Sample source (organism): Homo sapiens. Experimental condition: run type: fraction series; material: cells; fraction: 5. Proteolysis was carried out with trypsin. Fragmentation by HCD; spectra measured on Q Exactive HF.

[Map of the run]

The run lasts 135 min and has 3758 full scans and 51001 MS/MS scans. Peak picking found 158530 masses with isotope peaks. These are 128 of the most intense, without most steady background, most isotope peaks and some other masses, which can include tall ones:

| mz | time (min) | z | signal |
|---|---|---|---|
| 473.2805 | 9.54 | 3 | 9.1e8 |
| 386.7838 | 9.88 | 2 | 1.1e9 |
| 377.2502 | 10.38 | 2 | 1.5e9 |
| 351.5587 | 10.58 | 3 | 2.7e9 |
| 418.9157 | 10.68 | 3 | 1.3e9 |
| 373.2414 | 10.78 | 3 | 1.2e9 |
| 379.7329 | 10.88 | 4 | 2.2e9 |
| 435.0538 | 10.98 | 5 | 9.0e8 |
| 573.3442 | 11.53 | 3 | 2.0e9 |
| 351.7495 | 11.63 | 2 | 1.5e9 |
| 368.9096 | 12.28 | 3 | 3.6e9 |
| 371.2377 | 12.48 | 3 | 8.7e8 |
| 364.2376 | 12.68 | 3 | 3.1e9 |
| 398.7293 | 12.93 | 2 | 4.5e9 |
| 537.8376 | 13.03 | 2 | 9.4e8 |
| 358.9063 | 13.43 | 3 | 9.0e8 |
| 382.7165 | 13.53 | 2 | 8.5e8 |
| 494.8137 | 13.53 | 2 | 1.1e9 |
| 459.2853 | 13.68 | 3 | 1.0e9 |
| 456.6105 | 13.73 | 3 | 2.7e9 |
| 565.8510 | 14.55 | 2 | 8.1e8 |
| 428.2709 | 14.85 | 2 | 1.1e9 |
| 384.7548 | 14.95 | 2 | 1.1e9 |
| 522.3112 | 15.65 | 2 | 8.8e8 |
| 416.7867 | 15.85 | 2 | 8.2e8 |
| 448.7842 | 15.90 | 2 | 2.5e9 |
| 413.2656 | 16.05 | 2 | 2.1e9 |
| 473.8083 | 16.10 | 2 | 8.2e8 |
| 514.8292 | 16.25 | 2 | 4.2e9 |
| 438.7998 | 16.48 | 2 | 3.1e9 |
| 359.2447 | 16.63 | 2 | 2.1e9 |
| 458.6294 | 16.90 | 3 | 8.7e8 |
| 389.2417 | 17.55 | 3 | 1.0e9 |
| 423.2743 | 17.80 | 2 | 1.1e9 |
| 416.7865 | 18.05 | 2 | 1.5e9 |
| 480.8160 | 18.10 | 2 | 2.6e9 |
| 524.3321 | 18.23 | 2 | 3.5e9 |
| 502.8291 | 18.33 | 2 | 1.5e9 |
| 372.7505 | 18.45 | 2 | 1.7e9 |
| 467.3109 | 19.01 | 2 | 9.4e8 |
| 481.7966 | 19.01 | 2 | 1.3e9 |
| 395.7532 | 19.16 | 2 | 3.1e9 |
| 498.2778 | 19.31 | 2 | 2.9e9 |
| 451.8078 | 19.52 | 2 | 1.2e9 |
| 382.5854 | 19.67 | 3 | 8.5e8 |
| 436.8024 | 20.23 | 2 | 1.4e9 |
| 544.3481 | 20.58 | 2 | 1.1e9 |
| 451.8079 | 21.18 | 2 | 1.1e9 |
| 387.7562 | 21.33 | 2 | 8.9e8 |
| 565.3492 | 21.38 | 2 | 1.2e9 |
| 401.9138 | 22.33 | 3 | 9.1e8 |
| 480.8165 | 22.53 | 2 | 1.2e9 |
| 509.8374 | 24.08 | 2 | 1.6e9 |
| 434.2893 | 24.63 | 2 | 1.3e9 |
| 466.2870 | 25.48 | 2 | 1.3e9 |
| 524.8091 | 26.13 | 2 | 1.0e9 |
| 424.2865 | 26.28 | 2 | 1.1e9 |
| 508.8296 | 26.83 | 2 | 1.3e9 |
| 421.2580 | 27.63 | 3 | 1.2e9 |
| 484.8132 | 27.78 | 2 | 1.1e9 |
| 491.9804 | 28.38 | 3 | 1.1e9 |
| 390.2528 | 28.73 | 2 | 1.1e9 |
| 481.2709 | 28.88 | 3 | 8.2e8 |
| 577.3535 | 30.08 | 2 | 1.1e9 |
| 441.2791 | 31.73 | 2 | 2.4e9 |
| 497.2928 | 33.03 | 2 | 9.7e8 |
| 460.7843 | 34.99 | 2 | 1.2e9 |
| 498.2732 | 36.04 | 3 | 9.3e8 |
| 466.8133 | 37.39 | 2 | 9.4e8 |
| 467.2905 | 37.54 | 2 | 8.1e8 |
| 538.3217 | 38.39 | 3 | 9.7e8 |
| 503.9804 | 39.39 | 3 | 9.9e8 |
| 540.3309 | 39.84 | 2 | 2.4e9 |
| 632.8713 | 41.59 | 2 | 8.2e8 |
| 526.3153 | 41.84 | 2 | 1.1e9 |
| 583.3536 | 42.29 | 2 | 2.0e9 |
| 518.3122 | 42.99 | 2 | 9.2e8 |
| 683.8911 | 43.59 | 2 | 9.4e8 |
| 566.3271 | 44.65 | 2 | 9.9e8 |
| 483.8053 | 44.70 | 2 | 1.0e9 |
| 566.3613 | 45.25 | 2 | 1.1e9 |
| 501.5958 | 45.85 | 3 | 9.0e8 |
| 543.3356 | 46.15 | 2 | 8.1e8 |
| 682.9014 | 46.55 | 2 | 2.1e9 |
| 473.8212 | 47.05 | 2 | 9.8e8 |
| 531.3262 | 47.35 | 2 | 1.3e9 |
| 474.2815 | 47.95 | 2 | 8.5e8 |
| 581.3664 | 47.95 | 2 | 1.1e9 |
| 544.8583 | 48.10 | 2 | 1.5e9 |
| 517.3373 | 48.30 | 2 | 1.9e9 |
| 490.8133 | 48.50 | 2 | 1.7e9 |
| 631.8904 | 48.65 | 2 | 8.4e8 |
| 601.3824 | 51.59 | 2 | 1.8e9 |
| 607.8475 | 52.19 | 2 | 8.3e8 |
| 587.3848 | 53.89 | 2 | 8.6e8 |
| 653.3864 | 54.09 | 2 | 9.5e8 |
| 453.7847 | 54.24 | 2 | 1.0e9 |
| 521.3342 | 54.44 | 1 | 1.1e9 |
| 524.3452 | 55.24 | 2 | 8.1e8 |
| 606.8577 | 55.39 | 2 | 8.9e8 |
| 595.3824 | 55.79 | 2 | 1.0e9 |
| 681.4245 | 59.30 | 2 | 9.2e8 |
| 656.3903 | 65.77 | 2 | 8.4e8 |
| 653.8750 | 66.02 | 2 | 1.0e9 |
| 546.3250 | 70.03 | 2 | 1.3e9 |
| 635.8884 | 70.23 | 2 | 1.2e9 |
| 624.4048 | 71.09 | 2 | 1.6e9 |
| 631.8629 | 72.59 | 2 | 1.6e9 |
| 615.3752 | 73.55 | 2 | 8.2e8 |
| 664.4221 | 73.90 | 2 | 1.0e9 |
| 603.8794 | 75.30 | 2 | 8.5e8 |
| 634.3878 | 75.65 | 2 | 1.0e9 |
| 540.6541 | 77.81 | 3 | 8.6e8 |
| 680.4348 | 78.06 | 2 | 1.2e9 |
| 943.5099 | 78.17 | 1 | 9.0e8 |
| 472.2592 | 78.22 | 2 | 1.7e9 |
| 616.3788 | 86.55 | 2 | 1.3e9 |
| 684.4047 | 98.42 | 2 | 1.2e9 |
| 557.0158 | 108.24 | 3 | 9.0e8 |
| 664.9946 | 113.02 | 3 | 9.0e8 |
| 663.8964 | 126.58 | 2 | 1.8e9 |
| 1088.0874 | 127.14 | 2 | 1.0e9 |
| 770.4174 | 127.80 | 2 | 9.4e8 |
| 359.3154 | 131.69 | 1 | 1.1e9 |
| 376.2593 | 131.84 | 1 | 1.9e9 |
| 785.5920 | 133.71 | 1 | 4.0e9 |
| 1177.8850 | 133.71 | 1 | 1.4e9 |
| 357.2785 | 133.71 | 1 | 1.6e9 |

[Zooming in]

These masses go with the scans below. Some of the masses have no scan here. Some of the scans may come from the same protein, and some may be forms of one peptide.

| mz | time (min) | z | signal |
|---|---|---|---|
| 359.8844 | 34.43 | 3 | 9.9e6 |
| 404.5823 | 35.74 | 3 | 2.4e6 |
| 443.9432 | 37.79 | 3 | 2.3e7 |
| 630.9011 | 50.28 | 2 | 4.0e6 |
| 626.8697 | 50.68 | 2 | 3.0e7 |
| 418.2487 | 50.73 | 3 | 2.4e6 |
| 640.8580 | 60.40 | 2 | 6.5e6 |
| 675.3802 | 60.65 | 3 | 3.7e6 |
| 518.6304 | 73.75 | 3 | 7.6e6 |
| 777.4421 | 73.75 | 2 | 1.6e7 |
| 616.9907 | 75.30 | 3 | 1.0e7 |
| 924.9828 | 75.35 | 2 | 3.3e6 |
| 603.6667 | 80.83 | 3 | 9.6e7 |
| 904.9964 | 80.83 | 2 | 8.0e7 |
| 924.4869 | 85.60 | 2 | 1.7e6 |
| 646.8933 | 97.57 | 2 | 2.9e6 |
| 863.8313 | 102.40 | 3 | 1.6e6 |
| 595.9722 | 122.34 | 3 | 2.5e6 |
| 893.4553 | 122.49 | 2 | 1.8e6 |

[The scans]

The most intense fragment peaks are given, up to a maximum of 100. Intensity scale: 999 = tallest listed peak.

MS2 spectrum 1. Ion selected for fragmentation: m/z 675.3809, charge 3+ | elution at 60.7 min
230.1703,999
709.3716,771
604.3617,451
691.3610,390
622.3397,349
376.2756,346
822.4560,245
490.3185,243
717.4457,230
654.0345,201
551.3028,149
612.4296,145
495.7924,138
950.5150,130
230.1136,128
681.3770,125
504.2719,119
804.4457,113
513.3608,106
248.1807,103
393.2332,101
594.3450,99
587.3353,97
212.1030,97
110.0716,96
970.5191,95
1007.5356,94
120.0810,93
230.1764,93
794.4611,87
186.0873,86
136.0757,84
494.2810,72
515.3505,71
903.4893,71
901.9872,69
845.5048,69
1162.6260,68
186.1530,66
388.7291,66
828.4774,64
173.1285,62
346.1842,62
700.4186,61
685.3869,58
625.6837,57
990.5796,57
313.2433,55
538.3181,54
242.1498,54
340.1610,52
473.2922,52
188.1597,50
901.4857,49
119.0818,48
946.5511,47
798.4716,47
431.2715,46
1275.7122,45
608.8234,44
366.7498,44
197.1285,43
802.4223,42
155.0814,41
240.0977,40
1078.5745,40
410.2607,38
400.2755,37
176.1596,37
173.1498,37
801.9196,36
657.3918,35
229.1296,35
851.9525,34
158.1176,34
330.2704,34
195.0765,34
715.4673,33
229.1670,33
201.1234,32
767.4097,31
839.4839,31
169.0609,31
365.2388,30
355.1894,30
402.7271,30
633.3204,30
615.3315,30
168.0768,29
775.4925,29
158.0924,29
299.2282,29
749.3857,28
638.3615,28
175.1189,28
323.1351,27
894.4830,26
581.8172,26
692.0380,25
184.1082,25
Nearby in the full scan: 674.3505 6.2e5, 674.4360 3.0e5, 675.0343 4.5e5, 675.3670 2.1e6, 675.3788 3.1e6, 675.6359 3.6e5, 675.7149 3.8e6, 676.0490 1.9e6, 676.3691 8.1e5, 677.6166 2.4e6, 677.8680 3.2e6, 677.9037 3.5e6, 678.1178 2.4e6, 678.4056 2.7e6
Best candidate: (tmt)-YTGASLQGATQLNNK(tmt)
Posterior probability: 99%
From: Histone deacetylase 3 (HDAC3, O15379)
Ions assigned: 136.0757 -> Imm-Y | 158.0924 -> QG-CO internal | 173.1285 -> SL-CO internal | 186.0873 -> QG internal | 201.1234 -> SL internal | 212.1030 -> TQ-H2O internal | 230.1136 -> TQ internal | 230.1703 -> intact tag | 242.1498 -> LQ internal | 365.2388 -> a1 | 376.2756 -> y1 | 393.2332 -> b1 | 473.2922 -> y2-NH3 | 490.3185 -> y2 | 494.2810 -> b2 | 551.3028 -> b3 | 587.3353 -> y3-NH3 | 594.3450 -> a4 | 604.3617 -> y3 | 622.3397 -> b4 | 681.3770 -> a5 | 691.3610 -> b5-H2O | 700.4186 -> y4-NH3 | 709.3716 -> b5 | 717.4457 -> y4 | 794.4611 -> a6 | 804.4457 -> b6-H2O | 822.4560 -> b6 | 828.4774 -> y5-NH3 | 845.5048 -> y5 | 946.5511 -> y6 | 950.5150 -> b7 | 1007.5356 -> b8 | 1078.5745 -> b9

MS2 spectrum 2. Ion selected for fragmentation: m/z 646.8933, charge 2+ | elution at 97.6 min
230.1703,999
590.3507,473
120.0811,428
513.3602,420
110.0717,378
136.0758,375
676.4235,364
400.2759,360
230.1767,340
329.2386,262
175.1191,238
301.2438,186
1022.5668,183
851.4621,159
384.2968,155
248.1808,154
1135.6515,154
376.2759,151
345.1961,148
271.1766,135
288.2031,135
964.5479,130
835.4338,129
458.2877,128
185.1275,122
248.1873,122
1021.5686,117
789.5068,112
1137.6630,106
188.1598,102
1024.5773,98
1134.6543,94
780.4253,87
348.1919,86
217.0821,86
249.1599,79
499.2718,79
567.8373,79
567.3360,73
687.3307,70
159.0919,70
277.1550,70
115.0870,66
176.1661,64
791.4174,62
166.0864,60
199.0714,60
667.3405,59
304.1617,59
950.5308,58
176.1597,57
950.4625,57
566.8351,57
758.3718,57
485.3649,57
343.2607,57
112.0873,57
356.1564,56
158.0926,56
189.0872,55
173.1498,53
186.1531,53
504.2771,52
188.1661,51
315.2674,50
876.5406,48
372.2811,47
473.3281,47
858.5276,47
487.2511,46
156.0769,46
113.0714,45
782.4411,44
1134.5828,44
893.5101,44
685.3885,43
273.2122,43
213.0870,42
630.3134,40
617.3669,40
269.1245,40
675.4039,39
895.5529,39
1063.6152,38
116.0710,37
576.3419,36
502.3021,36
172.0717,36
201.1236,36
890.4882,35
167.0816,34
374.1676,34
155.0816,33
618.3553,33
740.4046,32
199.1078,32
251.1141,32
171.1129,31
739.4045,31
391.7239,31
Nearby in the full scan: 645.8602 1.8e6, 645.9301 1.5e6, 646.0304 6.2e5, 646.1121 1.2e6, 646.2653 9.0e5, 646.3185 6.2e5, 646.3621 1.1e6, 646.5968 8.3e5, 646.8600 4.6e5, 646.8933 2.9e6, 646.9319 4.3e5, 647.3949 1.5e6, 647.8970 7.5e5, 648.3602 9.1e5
Best candidate: (tmt)-VAIYLSERL
Posterior probability: 99%
From: NADPH-dependent 3-demethoxyubiquinone 3-hydroxylase, mitochondrial (COQ7, Q99807)
Ions assigned: 112.0873 -> Imm-R-NH3 | 136.0758 -> Imm-Y | 230.1703 -> intact tag | 271.1766 -> y2-NH3 | 288.2031 -> y2 | 301.2438 -> a1 | 329.2386 -> b1 | 348.1919 -> AIY internal | 372.2811 -> a2 | 400.2759 -> b2 | 485.3649 -> a3 | 487.2511 -> y4-NH3 | 504.2771 -> y4 | 513.3602 -> b3 | 617.3669 -> y5 | 676.4235 -> b4 | 780.4253 -> y6 | 789.5068 -> b5 | 858.5276 -> b6-H2O | 876.5406 -> b6 | 893.5101 -> y7 | 964.5479 -> y8

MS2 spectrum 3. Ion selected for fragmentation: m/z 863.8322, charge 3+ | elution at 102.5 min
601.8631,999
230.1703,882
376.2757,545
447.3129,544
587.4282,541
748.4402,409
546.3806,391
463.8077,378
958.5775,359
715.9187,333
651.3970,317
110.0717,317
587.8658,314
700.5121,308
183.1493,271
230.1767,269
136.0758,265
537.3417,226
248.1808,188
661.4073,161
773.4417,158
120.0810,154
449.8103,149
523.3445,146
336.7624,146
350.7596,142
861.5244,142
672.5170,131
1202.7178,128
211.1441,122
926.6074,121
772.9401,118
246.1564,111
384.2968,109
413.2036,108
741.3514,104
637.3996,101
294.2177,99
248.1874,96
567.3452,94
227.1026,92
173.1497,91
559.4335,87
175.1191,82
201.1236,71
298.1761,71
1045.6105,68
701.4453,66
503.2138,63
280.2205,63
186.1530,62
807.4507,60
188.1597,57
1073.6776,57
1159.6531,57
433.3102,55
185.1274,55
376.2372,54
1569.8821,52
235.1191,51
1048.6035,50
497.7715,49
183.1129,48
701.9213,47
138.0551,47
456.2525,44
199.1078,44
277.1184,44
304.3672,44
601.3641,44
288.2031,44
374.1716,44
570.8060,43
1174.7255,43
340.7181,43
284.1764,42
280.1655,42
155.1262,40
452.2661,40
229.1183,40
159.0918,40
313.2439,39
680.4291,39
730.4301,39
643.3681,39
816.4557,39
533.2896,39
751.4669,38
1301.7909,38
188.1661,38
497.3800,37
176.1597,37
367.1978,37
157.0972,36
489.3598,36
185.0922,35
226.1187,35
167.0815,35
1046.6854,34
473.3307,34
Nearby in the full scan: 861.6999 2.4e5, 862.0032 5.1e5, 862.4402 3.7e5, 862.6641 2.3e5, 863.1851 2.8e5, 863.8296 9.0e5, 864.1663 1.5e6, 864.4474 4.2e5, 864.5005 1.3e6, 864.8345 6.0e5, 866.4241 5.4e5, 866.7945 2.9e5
Best candidate: (tmt)-K(tmt)IPEFEVENSPLSDVAK(tmt)
Posterior probability: 99%
From: HAUS augmin-like complex subunit 6 (HAUS6, Q7Z4H7)
Ions assigned: 120.0810 -> Imm-F | 157.0972 -> SP-CO internal | 167.0815 -> SP-H2O internal | 183.1129 -> LS-H2O internal | 183.1493 -> IP-CO internal | 185.0922 -> SP internal | 199.1078 -> PE-CO internal | 201.1236 -> LS internal | 211.1441 -> IP internal | 227.1026 -> PE internal | 229.1183 -> EV internal | 230.1703 -> intact tag | 277.1184 -> EF internal | 280.1655 -> SPL-H2O internal | 294.2177 -> b1++ | 298.1761 -> SPL internal | 350.7596 -> b2++ | 374.1716 -> PEF internal | 376.2757 -> y1 | 413.2036 -> PLSD internal | 447.3129 -> y2 | 463.8077 -> b4++ | 503.2138 -> PEFE internal | 537.3417 -> b5++ | 546.3806 -> y3 | 559.4335 -> a1 | 587.4282 -> b1 | 601.8631 -> b6++ | 651.3970 -> b7++ | 661.4073 -> y4 | 672.5170 -> a2 | 700.5121 -> b2 | 715.9187 -> b8++ | 730.4301 -> y5-H2O | 748.4402 -> y5 | 772.9401 -> b9++ | 773.4417 -> b9++ iso1 | 807.4507 -> b10-H2O++ | 816.4557 -> b10++ | 861.5244 -> y6 | 926.6074 -> b4 | 958.5775 -> y7 | 1045.6105 -> y8 | 1073.6776 -> b5 | 1159.6531 -> y9 | 1174.7255 -> a6 | 1202.7178 -> b6 | 1301.7909 -> b7

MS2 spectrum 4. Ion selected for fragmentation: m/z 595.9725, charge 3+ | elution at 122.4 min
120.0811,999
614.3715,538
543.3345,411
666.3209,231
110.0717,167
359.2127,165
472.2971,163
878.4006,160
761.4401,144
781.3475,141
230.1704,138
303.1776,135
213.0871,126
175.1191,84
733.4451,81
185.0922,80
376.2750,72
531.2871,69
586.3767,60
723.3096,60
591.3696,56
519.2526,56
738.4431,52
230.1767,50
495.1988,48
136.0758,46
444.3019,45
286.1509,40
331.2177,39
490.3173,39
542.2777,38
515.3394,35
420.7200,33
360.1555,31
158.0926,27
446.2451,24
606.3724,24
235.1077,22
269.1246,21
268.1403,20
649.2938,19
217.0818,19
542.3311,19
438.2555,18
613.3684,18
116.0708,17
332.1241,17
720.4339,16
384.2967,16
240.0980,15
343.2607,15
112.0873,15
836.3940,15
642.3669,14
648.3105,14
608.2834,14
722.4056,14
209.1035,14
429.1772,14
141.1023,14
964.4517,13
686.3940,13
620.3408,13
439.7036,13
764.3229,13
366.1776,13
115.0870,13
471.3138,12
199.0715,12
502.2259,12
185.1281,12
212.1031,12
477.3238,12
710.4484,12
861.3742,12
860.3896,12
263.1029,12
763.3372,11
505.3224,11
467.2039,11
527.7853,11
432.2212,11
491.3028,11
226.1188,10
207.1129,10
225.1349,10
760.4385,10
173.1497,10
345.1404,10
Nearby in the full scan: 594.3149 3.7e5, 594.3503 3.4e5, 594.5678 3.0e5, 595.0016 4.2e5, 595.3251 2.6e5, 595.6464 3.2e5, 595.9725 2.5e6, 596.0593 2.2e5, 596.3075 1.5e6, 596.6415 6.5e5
Best candidate: (tmt)-EIAAFFPDFSEQR
Posterior probability: 99%
From: Nucleoside diphosphate kinase 6 (NME6, O75414)
Ions assigned: 112.0873 -> Imm-R-NH3 | 120.0811 -> Imm-F | 158.0926 -> y1-NH3 | 175.1191 -> y1 | 185.0922 -> PD-CO internal | 185.1281 -> IA internal | 199.0715 -> SE-H2O internal | 207.1129 -> FS-CO internal | 213.0871 -> PD internal | 217.0818 -> SE internal | 230.1704 -> intact tag | 235.1077 -> FS internal | 263.1029 -> DF internal | 286.1509 -> y2-NH3 | 303.1776 -> y2 | 331.2177 -> a1 | 345.1404 -> SEQ internal | 359.2127 -> b1 | 360.1555 -> FPD internal | 432.2212 -> y3 | 439.7036 -> y7++ | 444.3019 -> a2 | 472.2971 -> b2 | 502.2259 -> y4-NH3 | 515.3394 -> a3 | 519.2526 -> y4 | 543.3345 -> b3 | 586.3767 -> a4 | 614.3715 -> b4 | 648.3105 -> y5-H2O | 649.2938 -> y5-NH3 | 666.3209 -> y5 | 733.4451 -> a5 | 761.4401 -> b5 | 763.3372 -> y6-H2O | 764.3229 -> y6-NH3 | 781.3475 -> y6 | 860.3896 -> y7-H2O | 861.3742 -> y7-NH3 | 878.4006 -> y7

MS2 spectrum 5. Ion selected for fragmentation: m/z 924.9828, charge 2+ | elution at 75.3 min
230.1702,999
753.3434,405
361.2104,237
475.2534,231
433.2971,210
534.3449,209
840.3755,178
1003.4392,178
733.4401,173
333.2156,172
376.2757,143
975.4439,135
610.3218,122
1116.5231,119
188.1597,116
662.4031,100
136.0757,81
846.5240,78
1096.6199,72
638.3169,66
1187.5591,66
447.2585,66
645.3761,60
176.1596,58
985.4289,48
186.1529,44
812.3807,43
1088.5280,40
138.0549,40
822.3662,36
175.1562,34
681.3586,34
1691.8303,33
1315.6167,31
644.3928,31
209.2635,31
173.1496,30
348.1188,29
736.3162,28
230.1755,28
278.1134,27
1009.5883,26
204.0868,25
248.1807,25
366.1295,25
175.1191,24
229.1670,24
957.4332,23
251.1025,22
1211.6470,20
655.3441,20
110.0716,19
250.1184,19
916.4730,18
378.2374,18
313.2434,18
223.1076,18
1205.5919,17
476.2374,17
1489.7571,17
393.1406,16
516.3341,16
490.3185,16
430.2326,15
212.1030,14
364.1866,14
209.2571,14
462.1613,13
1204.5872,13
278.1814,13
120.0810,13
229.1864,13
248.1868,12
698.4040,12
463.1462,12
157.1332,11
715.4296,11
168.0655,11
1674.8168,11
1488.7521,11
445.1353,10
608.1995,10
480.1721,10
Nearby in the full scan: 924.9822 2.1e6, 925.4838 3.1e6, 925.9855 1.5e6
Best candidate: (tmt)-MNYDSYLAQTGK(tmt)
Posterior probability: 99%
From: Prominin-1 (PROM1, O43490)
Ions assigned: 136.0757 -> Imm-Y | 223.1076 -> SY-CO internal | 230.1702 -> intact tag | 250.1184 -> NY-CO internal | 251.1025 -> SY internal | 278.1134 -> NY internal | 333.2156 -> a1 | 348.1188 -> YDS-H2O internal | 361.2104 -> b1 | 364.1866 -> SYL internal | 366.1295 -> YDS internal | 376.2757 -> y1 | 393.1406 -> NYD internal | 433.2971 -> y2 | 447.2585 -> a2 | 475.2534 -> b2 | 480.1721 -> NYDS internal | 516.3341 -> y3-H2O | 534.3449 -> y3 | 610.3218 -> a3 | 638.3169 -> b3 | 644.3928 -> y4-H2O | 645.3761 -> y4-NH3 | 662.4031 -> y4 | 715.4296 -> y5-H2O | 733.4401 -> y5 | 736.3162 -> b4-NH3 | 753.3434 -> b4 | 812.3807 -> a5 | 822.3662 -> b5-H2O | 840.3755 -> b5 | 846.5240 -> y6 | 916.4730 -> precursor-NH3++ | 975.4439 -> a6 | 985.4289 -> b6-H2O | 1003.4392 -> b6 | 1009.5883 -> y7 | 1088.5280 -> a7 | 1096.6199 -> y8 | 1116.5231 -> b7 | 1187.5591 -> b8 | 1211.6470 -> y9 | 1315.6167 -> b9 | 1488.7521 -> y11 | 1489.7571 -> y11 iso1

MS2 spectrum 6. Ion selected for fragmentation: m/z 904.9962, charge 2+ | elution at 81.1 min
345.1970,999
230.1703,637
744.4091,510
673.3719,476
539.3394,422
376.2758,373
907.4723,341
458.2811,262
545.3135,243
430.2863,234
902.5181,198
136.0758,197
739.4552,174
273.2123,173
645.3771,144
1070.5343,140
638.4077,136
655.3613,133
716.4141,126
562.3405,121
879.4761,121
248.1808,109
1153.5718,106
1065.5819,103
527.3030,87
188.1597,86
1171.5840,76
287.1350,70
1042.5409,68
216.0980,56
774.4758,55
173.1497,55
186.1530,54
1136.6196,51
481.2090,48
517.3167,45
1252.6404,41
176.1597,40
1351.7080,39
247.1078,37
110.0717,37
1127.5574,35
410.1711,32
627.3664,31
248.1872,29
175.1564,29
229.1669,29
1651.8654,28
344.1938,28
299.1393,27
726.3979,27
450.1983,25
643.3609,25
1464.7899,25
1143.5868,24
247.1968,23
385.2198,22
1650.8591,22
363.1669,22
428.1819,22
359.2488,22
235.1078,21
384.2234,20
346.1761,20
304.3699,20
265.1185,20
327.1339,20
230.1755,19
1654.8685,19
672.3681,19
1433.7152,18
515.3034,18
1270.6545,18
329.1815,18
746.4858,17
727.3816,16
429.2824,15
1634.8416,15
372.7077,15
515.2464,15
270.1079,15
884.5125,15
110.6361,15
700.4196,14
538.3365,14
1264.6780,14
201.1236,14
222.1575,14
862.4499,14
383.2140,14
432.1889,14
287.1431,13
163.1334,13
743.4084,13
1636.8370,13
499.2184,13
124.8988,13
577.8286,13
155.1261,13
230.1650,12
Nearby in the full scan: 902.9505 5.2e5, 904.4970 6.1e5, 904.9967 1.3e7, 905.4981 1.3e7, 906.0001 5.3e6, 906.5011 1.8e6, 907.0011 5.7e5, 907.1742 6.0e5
Best candidate: (tmt)-DISQAYYTVYK(tmt)
Posterior probability: 99%
From: Annexin A3 (ANXA3, P12429)
Ions assigned: 136.0758 -> Imm-Y | 201.1236 -> IS internal | 216.0980 -> SQ internal | 230.1703 -> intact tag | 235.1078 -> AY internal | 247.1078 -> YT-H2O internal | 265.1185 -> YT internal | 287.1350 -> SQA internal | 299.1393 -> YY-CO internal | 327.1339 -> YY internal | 329.1815 -> ISQ internal | 345.1970 -> b1 | 359.2488 -> y1-NH3 | 363.1669 -> QAY internal | 376.2758 -> y1 | 410.1711 -> YYT-H2O internal | 428.1819 -> YYT internal | 430.2863 -> a2 | 450.1983 -> SQAY internal | 458.2811 -> b2 | 499.2184 -> AYYT internal | 517.3167 -> a3 | 527.3030 -> b3-H2O | 539.3394 -> y2 | 545.3135 -> b3 | 638.4077 -> y3 | 645.3771 -> a4 | 655.3613 -> b4-H2O | 673.3719 -> b4 | 716.4141 -> a5 | 726.3979 -> b5-H2O | 727.3816 -> b5-NH3 | 739.4552 -> y4 | 744.4091 -> b5 | 879.4761 -> a6 | 884.5125 -> y5-H2O | 902.5181 -> y5 | 907.4723 -> b6 | 1042.5409 -> a7 | 1065.5819 -> y6 | 1070.5343 -> b7 | 1136.6196 -> y7 | 1143.5868 -> a8 | 1153.5718 -> b8-H2O | 1171.5840 -> b8 | 1252.6404 -> b9-H2O | 1264.6780 -> y8 | 1270.6545 -> b9 | 1351.7080 -> y9 | 1433.7152 -> b10 | 1464.7899 -> y10

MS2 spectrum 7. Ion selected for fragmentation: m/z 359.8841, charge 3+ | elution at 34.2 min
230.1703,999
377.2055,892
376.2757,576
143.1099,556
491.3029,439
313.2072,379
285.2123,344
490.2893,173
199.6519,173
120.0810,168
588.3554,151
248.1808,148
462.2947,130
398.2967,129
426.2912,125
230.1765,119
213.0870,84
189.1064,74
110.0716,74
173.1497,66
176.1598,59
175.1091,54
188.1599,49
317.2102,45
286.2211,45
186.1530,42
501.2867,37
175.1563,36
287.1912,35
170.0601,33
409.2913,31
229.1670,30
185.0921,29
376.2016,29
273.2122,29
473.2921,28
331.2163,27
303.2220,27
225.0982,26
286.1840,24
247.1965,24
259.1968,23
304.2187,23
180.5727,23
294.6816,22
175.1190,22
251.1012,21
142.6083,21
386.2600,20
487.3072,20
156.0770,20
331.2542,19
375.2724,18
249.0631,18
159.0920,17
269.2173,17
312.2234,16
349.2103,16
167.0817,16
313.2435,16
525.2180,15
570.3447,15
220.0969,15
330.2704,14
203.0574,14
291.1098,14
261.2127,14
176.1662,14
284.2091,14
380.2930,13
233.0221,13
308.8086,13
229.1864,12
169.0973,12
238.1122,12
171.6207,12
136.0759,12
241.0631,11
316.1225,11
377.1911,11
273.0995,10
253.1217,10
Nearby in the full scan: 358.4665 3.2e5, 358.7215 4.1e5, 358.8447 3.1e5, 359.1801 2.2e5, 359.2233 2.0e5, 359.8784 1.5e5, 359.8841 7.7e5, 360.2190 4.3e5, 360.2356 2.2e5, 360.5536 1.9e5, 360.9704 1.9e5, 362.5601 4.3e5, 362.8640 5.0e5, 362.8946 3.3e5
Best candidate: no peptide assigned

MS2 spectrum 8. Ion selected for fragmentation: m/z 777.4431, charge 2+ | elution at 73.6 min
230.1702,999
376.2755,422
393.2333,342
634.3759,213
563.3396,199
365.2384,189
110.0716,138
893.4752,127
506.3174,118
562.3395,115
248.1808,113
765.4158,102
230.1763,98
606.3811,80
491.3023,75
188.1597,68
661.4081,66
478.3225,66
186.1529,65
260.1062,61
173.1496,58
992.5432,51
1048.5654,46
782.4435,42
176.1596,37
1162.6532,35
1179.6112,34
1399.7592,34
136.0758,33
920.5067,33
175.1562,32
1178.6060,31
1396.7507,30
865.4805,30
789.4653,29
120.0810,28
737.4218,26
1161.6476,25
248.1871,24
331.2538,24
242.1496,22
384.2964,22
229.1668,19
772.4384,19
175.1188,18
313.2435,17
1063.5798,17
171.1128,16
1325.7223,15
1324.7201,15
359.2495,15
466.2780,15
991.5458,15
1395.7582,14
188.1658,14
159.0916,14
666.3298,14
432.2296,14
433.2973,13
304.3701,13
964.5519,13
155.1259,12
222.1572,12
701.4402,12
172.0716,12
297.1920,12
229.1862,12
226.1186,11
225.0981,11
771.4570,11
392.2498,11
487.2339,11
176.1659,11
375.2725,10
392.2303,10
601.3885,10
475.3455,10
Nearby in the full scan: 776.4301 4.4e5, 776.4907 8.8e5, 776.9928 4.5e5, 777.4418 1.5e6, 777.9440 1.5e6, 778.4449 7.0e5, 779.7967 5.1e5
Best candidate: (tmt)-YLGAMQVADK(tmt)
Posterior probability: 99%
From: Beta-catenin-like protein 1 (CTNNBL1, Q8WYA6)
Ions assigned: 136.0758 -> Imm-Y | 171.1128 -> LG internal | 230.1702 -> intact tag | 242.1496 -> LGA internal | 260.1062 -> MQ internal | 359.2495 -> y1-NH3 | 365.2384 -> a1 | 376.2755 -> y1 | 393.2333 -> b1 | 478.3225 -> a2 | 491.3023 -> y2 | 506.3174 -> b2 | 562.3395 -> y3 | 563.3396 -> b3 | 606.3811 -> a4 | 634.3759 -> b4 | 661.4081 -> y4 | 737.4218 -> a5 | 765.4158 -> b5 | 771.4570 -> y5-H2O | 772.4384 -> y5-NH3 | 789.4653 -> y5 | 865.4805 -> a6 | 893.4752 -> b6 | 920.5067 -> y6 | 964.5519 -> a7 | 991.5458 -> y7 | 992.5432 -> b7 | 1048.5654 -> y8 | 1063.5798 -> b8 | 1161.6476 -> y9 | 1162.6532 -> y9 iso1 | 1178.6060 -> b9 | 1179.6112 -> b9 iso1

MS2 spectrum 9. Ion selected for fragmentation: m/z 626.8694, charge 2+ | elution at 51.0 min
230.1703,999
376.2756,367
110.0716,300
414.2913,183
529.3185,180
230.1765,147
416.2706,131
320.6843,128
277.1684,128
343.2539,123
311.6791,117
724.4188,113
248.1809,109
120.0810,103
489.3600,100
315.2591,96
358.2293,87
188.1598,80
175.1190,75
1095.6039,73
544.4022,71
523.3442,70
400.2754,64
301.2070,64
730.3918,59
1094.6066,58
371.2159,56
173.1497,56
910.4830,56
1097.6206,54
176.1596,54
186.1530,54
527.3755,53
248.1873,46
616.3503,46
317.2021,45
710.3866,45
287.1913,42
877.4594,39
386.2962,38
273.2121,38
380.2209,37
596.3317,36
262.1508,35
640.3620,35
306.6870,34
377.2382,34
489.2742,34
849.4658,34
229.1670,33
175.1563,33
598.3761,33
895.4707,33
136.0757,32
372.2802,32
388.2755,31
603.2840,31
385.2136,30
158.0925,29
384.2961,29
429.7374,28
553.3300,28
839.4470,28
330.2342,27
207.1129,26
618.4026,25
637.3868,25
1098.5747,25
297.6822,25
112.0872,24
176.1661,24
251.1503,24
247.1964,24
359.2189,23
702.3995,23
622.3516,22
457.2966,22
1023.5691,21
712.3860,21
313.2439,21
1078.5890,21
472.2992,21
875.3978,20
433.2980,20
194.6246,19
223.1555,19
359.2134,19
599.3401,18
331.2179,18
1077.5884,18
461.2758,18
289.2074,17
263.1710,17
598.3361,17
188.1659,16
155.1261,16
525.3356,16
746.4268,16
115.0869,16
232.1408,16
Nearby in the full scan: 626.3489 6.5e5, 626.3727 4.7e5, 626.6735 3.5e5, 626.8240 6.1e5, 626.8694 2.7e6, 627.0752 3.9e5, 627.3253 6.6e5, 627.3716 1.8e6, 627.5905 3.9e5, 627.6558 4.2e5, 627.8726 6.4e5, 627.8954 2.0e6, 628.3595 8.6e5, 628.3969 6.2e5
Best candidate: (tmt)-LADSNFK(tmt)
Posterior probability: 99%
From: Prominin-1 (PROM1, O43490)
Ions assigned: 120.0810 -> Imm-F | 230.1703 -> intact tag | 315.2591 -> a1 | 343.2539 -> b1 | 376.2756 -> y1 | 386.2962 -> a2 | 414.2913 -> b2 | 523.3442 -> y2 | 529.3185 -> b3 | 598.3361 -> b4-H2O | 616.3503 -> b4 | 637.3868 -> y3 | 702.3995 -> a5 | 712.3860 -> b5-H2O | 724.4188 -> y4 | 730.3918 -> b5 | 839.4470 -> y5 | 849.4658 -> a6 | 877.4594 -> b6 | 910.4830 -> y6

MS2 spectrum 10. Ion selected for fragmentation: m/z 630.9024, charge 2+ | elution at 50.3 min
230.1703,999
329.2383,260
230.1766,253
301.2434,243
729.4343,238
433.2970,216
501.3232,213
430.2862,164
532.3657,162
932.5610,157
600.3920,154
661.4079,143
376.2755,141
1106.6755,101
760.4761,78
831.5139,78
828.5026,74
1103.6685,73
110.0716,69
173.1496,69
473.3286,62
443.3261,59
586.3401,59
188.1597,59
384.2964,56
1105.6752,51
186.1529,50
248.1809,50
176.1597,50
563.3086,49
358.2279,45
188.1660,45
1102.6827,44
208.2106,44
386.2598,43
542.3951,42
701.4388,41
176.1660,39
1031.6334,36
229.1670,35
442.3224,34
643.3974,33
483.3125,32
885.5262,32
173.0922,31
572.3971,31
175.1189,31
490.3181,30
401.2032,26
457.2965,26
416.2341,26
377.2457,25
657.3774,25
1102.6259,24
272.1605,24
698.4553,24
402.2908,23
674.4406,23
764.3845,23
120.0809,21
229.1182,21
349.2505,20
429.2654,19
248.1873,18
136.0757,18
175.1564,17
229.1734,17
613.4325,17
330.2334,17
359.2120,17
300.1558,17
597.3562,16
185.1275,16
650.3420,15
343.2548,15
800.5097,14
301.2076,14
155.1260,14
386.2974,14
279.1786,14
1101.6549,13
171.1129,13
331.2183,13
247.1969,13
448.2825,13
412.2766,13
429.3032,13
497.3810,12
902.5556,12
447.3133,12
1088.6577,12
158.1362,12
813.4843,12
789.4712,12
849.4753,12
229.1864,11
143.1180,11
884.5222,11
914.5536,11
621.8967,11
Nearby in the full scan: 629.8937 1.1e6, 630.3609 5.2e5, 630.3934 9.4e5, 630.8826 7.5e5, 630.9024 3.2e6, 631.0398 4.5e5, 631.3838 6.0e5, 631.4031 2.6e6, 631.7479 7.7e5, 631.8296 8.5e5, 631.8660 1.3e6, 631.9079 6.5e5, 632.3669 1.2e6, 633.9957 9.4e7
Best candidate: (tmt)-VTAVEVGK(tmt)
Posterior probability: 99%
From: ATPase MORC2 (MORC2, Q9Y6X9)
Ions assigned: 143.1180 -> AV-CO internal | 171.1129 -> AV internal | 173.0922 -> TA internal | 229.1182 -> VE internal | 230.1703 -> intact tag | 272.1605 -> TAV internal | 300.1558 -> AVE internal | 301.2434 -> a1 | 329.2383 -> b1 | 376.2755 -> y1 | 401.2032 -> TAVE internal | 402.2908 -> a2 | 412.2766 -> b2-H2O | 430.2862 -> b2 | 433.2970 -> y2 | 473.3286 -> a3 | 483.3125 -> b3-H2O | 501.3232 -> b3 | 532.3657 -> y3 | 572.3971 -> a4 | 600.3920 -> b4 | 621.8967 -> precursor-H2O++ | 643.3974 -> y4-H2O | 661.4079 -> y4 | 701.4388 -> a5 | 729.4343 -> b5 | 760.4761 -> y5 | 800.5097 -> a6 | 828.5026 -> b6 | 831.5139 -> y6 | 885.5262 -> b7 | 914.5536 -> y7-H2O | 932.5610 -> y7

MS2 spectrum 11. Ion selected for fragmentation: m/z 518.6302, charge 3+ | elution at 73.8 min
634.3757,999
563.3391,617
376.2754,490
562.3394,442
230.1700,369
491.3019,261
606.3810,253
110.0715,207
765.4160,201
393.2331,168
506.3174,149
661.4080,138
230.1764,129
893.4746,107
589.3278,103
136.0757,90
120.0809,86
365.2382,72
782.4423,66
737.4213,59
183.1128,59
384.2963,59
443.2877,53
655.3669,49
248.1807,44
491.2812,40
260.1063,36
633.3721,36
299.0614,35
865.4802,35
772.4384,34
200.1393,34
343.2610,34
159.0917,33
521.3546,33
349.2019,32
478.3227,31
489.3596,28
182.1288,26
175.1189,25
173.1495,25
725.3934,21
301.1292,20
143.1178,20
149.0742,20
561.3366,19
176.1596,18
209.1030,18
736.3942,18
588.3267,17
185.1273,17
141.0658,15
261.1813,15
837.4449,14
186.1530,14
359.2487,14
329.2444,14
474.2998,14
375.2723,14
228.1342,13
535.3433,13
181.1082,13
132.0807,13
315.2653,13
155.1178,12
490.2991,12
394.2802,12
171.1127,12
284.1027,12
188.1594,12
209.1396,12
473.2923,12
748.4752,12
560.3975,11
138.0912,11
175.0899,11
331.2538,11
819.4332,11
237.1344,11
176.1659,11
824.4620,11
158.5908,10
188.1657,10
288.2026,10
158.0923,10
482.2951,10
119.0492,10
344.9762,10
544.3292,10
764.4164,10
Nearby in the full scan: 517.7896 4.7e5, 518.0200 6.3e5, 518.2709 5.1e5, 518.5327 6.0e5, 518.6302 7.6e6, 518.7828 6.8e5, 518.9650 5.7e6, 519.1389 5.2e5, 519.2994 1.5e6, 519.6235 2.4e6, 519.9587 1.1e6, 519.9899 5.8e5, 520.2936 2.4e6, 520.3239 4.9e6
The same neutral mass as scan 8, in a different charge state and at about the same time. Shared peaks include that scan's b3, b4, b5, b6, y1, y2, y3 and y4.
Best candidate: (tmt)-YLGAMQVADK(tmt)
Posterior probability: 99%
From: Beta-catenin-like protein 1 (CTNNBL1, Q8WYA6)
Ions assigned: 136.0757 -> Imm-Y | 143.1178 -> LG-CO internal | 171.1127 -> LG internal | 200.1393 -> QV-CO internal | 228.1342 -> QV internal | 230.1700 -> intact tag | 260.1063 -> MQ internal | 359.2487 -> y1-NH3 | 365.2382 -> a1 | 376.2754 -> y1 | 393.2331 -> b1 | 473.2923 -> y2-H2O | 478.3227 -> a2 | 491.3019 -> y2 | 506.3174 -> b2 | 535.3433 -> a3 | 544.3292 -> y3-H2O | 562.3394 -> y3 | 563.3391 -> b3 | 606.3810 -> a4 | 634.3757 -> b4 | 661.4080 -> y4 | 737.4213 -> a5 | 765.4160 -> b5 | 772.4384 -> y5-NH3 | 865.4802 -> a6 | 893.4746 -> b6

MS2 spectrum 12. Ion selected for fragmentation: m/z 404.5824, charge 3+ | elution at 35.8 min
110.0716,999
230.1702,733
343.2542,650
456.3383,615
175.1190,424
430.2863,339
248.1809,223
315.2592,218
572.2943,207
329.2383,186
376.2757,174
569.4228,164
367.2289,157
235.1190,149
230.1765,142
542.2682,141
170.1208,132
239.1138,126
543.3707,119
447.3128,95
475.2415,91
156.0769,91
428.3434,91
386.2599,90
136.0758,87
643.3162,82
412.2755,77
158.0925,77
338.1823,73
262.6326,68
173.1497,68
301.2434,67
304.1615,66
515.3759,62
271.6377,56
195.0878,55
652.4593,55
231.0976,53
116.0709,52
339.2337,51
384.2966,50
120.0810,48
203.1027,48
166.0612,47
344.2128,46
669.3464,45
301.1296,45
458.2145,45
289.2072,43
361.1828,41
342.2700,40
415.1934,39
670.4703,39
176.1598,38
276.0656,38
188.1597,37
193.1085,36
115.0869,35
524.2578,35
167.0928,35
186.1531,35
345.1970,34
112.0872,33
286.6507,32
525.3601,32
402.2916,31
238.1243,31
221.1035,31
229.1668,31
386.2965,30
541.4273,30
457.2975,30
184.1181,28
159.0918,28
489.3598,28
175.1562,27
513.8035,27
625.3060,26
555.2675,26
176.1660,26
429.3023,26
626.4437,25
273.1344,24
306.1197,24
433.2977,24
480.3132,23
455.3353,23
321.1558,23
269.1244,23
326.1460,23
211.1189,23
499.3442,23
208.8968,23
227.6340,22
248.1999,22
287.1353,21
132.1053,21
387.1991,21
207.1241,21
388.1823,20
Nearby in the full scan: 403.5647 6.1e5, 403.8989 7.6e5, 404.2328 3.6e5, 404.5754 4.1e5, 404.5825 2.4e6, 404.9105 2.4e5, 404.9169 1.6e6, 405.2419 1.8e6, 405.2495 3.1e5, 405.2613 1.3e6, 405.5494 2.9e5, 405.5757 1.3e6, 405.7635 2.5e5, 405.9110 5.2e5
Best candidate: (tmt)-LLLTHTER
Posterior probability: 99%
From: Cell surface A33 antigen (GPA33, Q99795)
Ions assigned: 110.0716 -> Imm-H | 112.0872 -> Imm-R-NH3 | 158.0925 -> y1-NH3 | 175.1190 -> y1 | 203.1027 -> TE-CO internal | 211.1189 -> TH-CO internal | 221.1035 -> TH-H2O internal | 230.1702 -> intact tag | 231.0976 -> TE internal | 239.1138 -> TH internal | 262.6326 -> y4-H2O++ | 271.6377 -> y4++ | 287.1353 -> y2-NH3 | 304.1615 -> y2 | 315.2592 -> a1 | 343.2542 -> b1 | 387.1991 -> y3-H2O | 388.1823 -> y3-NH3 | 428.3434 -> a2 | 456.3383 -> b2 | 524.2578 -> y4-H2O | 541.4273 -> a3 | 542.2682 -> y4 | 569.4228 -> b3 | 625.3060 -> y5-H2O | 643.3162 -> y5 | 652.4593 -> b4-H2O | 670.4703 -> b4

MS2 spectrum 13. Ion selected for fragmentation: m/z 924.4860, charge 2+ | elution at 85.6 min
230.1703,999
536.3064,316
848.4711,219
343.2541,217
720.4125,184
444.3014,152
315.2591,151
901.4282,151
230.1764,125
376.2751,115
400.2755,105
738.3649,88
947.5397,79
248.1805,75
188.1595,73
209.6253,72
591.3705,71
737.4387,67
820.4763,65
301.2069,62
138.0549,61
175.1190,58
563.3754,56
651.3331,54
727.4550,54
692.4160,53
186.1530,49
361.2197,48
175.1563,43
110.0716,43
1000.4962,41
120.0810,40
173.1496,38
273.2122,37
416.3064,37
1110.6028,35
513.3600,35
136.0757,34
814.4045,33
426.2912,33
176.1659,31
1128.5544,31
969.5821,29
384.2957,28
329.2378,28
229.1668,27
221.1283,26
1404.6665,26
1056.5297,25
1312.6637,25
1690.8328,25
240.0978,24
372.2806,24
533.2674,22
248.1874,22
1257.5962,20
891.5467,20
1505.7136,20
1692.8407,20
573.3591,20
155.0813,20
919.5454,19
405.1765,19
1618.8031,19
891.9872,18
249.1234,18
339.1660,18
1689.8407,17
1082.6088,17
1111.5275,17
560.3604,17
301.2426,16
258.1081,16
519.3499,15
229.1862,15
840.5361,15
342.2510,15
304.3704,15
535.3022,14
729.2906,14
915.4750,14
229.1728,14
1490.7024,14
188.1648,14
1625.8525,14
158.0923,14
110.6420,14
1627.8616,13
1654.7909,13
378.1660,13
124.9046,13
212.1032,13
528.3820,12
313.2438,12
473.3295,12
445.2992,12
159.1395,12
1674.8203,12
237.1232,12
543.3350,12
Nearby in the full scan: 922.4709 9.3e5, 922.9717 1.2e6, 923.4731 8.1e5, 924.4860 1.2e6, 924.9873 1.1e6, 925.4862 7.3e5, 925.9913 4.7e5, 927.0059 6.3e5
Best candidate: (tmt)-LTFEQVYSDC(cam)K(tmt)
Posterior probability: 99%
From: Prominin-1 (PROM1, O43490)
Ions assigned: 120.0810 -> Imm-F | 136.0757 -> Imm-Y | 221.1283 -> TF-CO internal | 230.1703 -> intact tag | 240.0978 -> EQ-H2O internal | 249.1234 -> TF internal | 258.1081 -> EQ internal | 315.2591 -> a1 | 343.2541 -> b1 | 376.2751 -> y1 | 378.1660 -> TFE internal | 405.1765 -> FEQ internal | 416.3064 -> a2 | 426.2912 -> b2-H2O | 444.3014 -> b2 | 536.3064 -> y2 | 563.3754 -> a3 | 573.3591 -> b3-H2O | 591.3705 -> b3 | 651.3331 -> y3 | 692.4160 -> a4 | 720.4125 -> b4 | 738.3649 -> y4 | 820.4763 -> a5 | 848.4711 -> b5 | 901.4282 -> y5 | 915.4750 -> precursor-H2O++ | 919.5454 -> a6 | 947.5397 -> b6 | 1000.4962 -> y6 | 1082.6088 -> a7 | 1110.6028 -> b7 | 1111.5275 -> y7-NH3 | 1128.5544 -> y7 | 1257.5962 -> y8 | 1312.6637 -> b9 | 1404.6665 -> y9 | 1505.7136 -> y10

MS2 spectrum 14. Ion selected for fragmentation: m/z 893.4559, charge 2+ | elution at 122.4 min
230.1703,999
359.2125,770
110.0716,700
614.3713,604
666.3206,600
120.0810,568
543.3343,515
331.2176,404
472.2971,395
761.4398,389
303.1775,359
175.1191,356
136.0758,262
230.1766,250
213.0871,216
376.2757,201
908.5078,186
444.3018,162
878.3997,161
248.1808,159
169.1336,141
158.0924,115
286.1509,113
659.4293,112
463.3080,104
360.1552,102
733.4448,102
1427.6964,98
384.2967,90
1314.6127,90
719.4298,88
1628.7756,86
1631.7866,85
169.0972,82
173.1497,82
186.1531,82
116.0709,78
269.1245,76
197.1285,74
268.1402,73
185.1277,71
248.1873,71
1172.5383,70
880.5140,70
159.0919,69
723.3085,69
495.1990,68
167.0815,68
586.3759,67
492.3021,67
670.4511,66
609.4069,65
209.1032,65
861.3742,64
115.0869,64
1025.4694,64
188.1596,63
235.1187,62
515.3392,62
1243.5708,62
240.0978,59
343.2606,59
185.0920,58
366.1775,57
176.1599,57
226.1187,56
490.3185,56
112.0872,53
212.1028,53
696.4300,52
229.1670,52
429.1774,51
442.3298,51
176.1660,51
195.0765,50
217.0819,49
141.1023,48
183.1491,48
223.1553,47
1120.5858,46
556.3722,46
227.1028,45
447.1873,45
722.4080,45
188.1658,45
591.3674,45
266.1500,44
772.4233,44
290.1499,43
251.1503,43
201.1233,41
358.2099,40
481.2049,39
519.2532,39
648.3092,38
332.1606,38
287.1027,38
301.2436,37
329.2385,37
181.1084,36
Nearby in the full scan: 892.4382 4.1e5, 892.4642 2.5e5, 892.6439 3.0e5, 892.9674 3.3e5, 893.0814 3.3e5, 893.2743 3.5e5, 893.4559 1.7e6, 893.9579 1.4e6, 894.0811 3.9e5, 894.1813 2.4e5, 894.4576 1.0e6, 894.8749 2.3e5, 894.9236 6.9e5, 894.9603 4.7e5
Same neutral mass as scan 4, at another charge and at about the same time. Shared peaks include that scan's b3, b4, b5, y1, y2, y4, y5 and y7.
Best candidate: (tmt)-EIAAFFPDFSEQR
Posterior probability: 99%
From: Nucleoside diphosphate kinase 6 (NME6, O75414)
Ions assigned: 112.0872 -> Imm-R-NH3 | 120.0810 -> Imm-F | 158.0924 -> y1-NH3 | 175.1191 -> y1 | 185.0920 -> PD-CO internal | 185.1277 -> IA internal | 213.0871 -> PD internal | 217.0819 -> SE internal | 230.1703 -> intact tag | 286.1509 -> y2-NH3 | 290.1499 -> AAF internal | 303.1775 -> y2 | 331.2176 -> a1 | 359.2125 -> b1 | 360.1552 -> FPD internal | 444.3018 -> a2 | 447.1873 -> PDFS internal | 472.2971 -> b2 | 515.3392 -> a3 | 519.2532 -> y4 | 543.3343 -> b3 | 586.3759 -> a4 | 614.3713 -> b4 | 648.3092 -> y5-H2O | 666.3206 -> y5 | 733.4448 -> a5 | 761.4398 -> b5 | 861.3742 -> y7-NH3 | 878.3997 -> y7 | 880.5140 -> a6 | 908.5078 -> b6 | 1025.4694 -> y8 | 1120.5858 -> b8 | 1172.5383 -> y9 | 1243.5708 -> y10 | 1314.6127 -> y11 | 1427.6964 -> y12

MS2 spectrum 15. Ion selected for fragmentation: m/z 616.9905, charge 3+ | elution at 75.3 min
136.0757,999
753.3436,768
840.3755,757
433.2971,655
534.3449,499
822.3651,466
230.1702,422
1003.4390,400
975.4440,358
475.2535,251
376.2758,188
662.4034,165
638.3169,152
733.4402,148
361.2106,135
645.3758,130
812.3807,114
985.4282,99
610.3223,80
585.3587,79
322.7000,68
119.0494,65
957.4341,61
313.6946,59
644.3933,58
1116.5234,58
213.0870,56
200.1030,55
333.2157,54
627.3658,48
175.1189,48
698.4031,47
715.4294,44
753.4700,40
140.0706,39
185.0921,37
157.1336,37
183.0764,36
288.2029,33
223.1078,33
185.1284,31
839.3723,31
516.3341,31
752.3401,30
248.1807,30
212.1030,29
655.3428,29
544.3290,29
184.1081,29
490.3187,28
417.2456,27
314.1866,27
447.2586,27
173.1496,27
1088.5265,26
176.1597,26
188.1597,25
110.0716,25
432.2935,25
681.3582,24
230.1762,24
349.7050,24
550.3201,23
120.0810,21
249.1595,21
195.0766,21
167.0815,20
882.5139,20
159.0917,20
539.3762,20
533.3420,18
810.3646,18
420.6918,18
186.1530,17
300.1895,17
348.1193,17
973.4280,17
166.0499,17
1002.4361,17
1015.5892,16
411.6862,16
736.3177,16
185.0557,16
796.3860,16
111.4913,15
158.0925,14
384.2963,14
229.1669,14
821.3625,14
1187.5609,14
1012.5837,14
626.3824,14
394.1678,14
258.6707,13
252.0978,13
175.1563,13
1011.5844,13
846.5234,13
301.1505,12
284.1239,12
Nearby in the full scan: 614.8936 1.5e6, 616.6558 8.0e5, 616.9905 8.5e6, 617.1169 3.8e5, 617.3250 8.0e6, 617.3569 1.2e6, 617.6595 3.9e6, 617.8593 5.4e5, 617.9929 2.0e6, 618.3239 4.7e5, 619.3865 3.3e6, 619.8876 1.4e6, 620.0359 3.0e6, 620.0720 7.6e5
Same neutral mass as scan 5, at another charge and at about the same time. Recurring here: that scan's b7, b8, y1, y2, y3, y4, y5 and y6.
Best candidate: (tmt)-MNYDSYLAQTGK(tmt)
Posterior probability: 99%
From: Prominin-1 (PROM1, O43490)
Ions assigned: 136.0757 -> Imm-Y | 157.1336 -> LA-CO internal | 185.1284 -> LA internal | 200.1030 -> AQ internal | 230.1702 -> intact tag | 258.6707 -> y3-H2O++ | 301.1505 -> AQT internal | 322.7000 -> y4-H2O++ | 333.2157 -> a1 | 361.2106 -> b1 | 376.2758 -> y1 | 433.2971 -> y2 | 447.2586 -> a2 | 475.2535 -> b2 | 516.3341 -> y3-H2O | 534.3449 -> y3 | 610.3223 -> a3 | 638.3169 -> b3 | 644.3933 -> y4-H2O | 645.3758 -> y4-NH3 | 662.4034 -> y4 | 715.4294 -> y5-H2O | 733.4402 -> y5 | 736.3177 -> b4-NH3 | 753.3436 -> b4 | 812.3807 -> a5 | 822.3651 -> b5-H2O | 840.3755 -> b5 | 846.5234 -> y6 | 975.4440 -> a6 | 985.4282 -> b6-H2O | 1003.4390 -> b6 | 1088.5265 -> a7 | 1116.5234 -> b7 | 1187.5609 -> b8

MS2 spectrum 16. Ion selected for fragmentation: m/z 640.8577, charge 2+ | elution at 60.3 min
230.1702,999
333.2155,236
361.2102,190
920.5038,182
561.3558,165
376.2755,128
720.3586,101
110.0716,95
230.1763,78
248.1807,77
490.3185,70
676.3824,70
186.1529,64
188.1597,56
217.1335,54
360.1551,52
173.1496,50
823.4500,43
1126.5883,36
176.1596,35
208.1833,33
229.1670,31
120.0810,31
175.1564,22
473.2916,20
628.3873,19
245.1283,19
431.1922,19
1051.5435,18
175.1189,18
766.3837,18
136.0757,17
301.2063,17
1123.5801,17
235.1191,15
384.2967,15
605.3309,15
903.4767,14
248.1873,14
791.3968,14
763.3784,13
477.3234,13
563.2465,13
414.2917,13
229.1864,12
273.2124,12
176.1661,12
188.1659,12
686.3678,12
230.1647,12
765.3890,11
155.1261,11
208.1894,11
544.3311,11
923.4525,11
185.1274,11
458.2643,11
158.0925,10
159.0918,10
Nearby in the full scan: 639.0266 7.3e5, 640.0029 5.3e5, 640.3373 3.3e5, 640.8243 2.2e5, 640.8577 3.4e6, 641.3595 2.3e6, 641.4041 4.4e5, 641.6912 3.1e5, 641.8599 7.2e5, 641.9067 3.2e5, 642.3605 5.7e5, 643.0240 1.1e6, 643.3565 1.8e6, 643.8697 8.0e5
Best candidate: (tmt)-MPFDANK(tmt)
Posterior probability: 99%
From: Beta-catenin-like protein 1 (CTNNBL1, Q8WYA6)
Ions assigned: 120.0810 -> Imm-F | 230.1702 -> intact tag | 333.2155 -> a1 | 360.1551 -> PFD internal | 361.2102 -> b1 | 376.2755 -> y1 | 431.1922 -> PFDA internal | 458.2643 -> b2 | 473.2916 -> y2-NH3 | 490.3185 -> y2 | 544.3311 -> y3-NH3 | 561.3558 -> y3 | 605.3309 -> b3 | 676.3824 -> y4 | 720.3586 -> b4 | 791.3968 -> b5 | 823.4500 -> y5 | 903.4767 -> y6-NH3 | 920.5038 -> y6

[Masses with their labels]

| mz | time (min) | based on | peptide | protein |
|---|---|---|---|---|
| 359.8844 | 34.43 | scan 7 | no label | - |
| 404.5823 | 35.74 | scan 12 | (tmt)-LLLTHTER | GPA33 |
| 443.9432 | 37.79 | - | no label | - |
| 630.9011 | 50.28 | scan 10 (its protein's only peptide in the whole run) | (tmt)-VTAVEVGK(tmt) | MORC2 (rests on one peptide) |
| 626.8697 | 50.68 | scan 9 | (tmt)-LADSNFK(tmt) | PROM1 |
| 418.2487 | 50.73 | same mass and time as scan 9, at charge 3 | (tmt)-LADSNFK(tmt) | PROM1 |
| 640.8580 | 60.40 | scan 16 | (tmt)-MPFDANK(tmt) | CTNNBL1 |
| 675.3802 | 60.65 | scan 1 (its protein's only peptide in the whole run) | (tmt)-YTGASLQGATQLNNK(tmt) | HDAC3 (rests on one peptide) |
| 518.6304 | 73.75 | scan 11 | (tmt)-YLGAMQVADK(tmt) | CTNNBL1 |
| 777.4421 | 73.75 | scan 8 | (tmt)-YLGAMQVADK(tmt) | CTNNBL1 |
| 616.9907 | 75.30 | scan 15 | (tmt)-MNYDSYLAQTGK(tmt) | PROM1 |
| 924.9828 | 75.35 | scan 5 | (tmt)-MNYDSYLAQTGK(tmt) | PROM1 |
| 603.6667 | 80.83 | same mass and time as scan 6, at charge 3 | (tmt)-DISQAYYTVYK(tmt) | ANXA3 |
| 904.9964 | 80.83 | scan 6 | (tmt)-DISQAYYTVYK(tmt) | ANXA3 |
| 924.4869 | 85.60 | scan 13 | (tmt)-LTFEQVYSDC(cam)K(tmt) | PROM1 |
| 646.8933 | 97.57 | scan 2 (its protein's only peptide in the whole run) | (tmt)-VAIYLSERL | COQ7 (rests on one peptide) |
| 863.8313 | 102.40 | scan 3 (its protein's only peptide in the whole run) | (tmt)-K(tmt)IPEFEVENSPLSDVAK(tmt) | HAUS6 (rests on one peptide) |
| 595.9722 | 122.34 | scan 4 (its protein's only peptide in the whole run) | (tmt)-EIAAFFPDFSEQR | NME6 (rests on one peptide) |
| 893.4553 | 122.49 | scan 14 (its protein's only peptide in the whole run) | (tmt)-EIAAFFPDFSEQR | NME6 (rests on one peptide) |

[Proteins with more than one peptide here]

- Scans 5, 9, 13 and 15: 3 peptides of Prominin-1 (PROM1, O43490). These scans cover residues 193-199, 554-564 and 629-640 of its 865 residues.
- Scans 8, 11 and 16: 2 peptides of Beta-catenin-like protein 1 (CTNNBL1, Q8WYA6). These scans cover residues 253-259 and 448-457 of its 563 residues.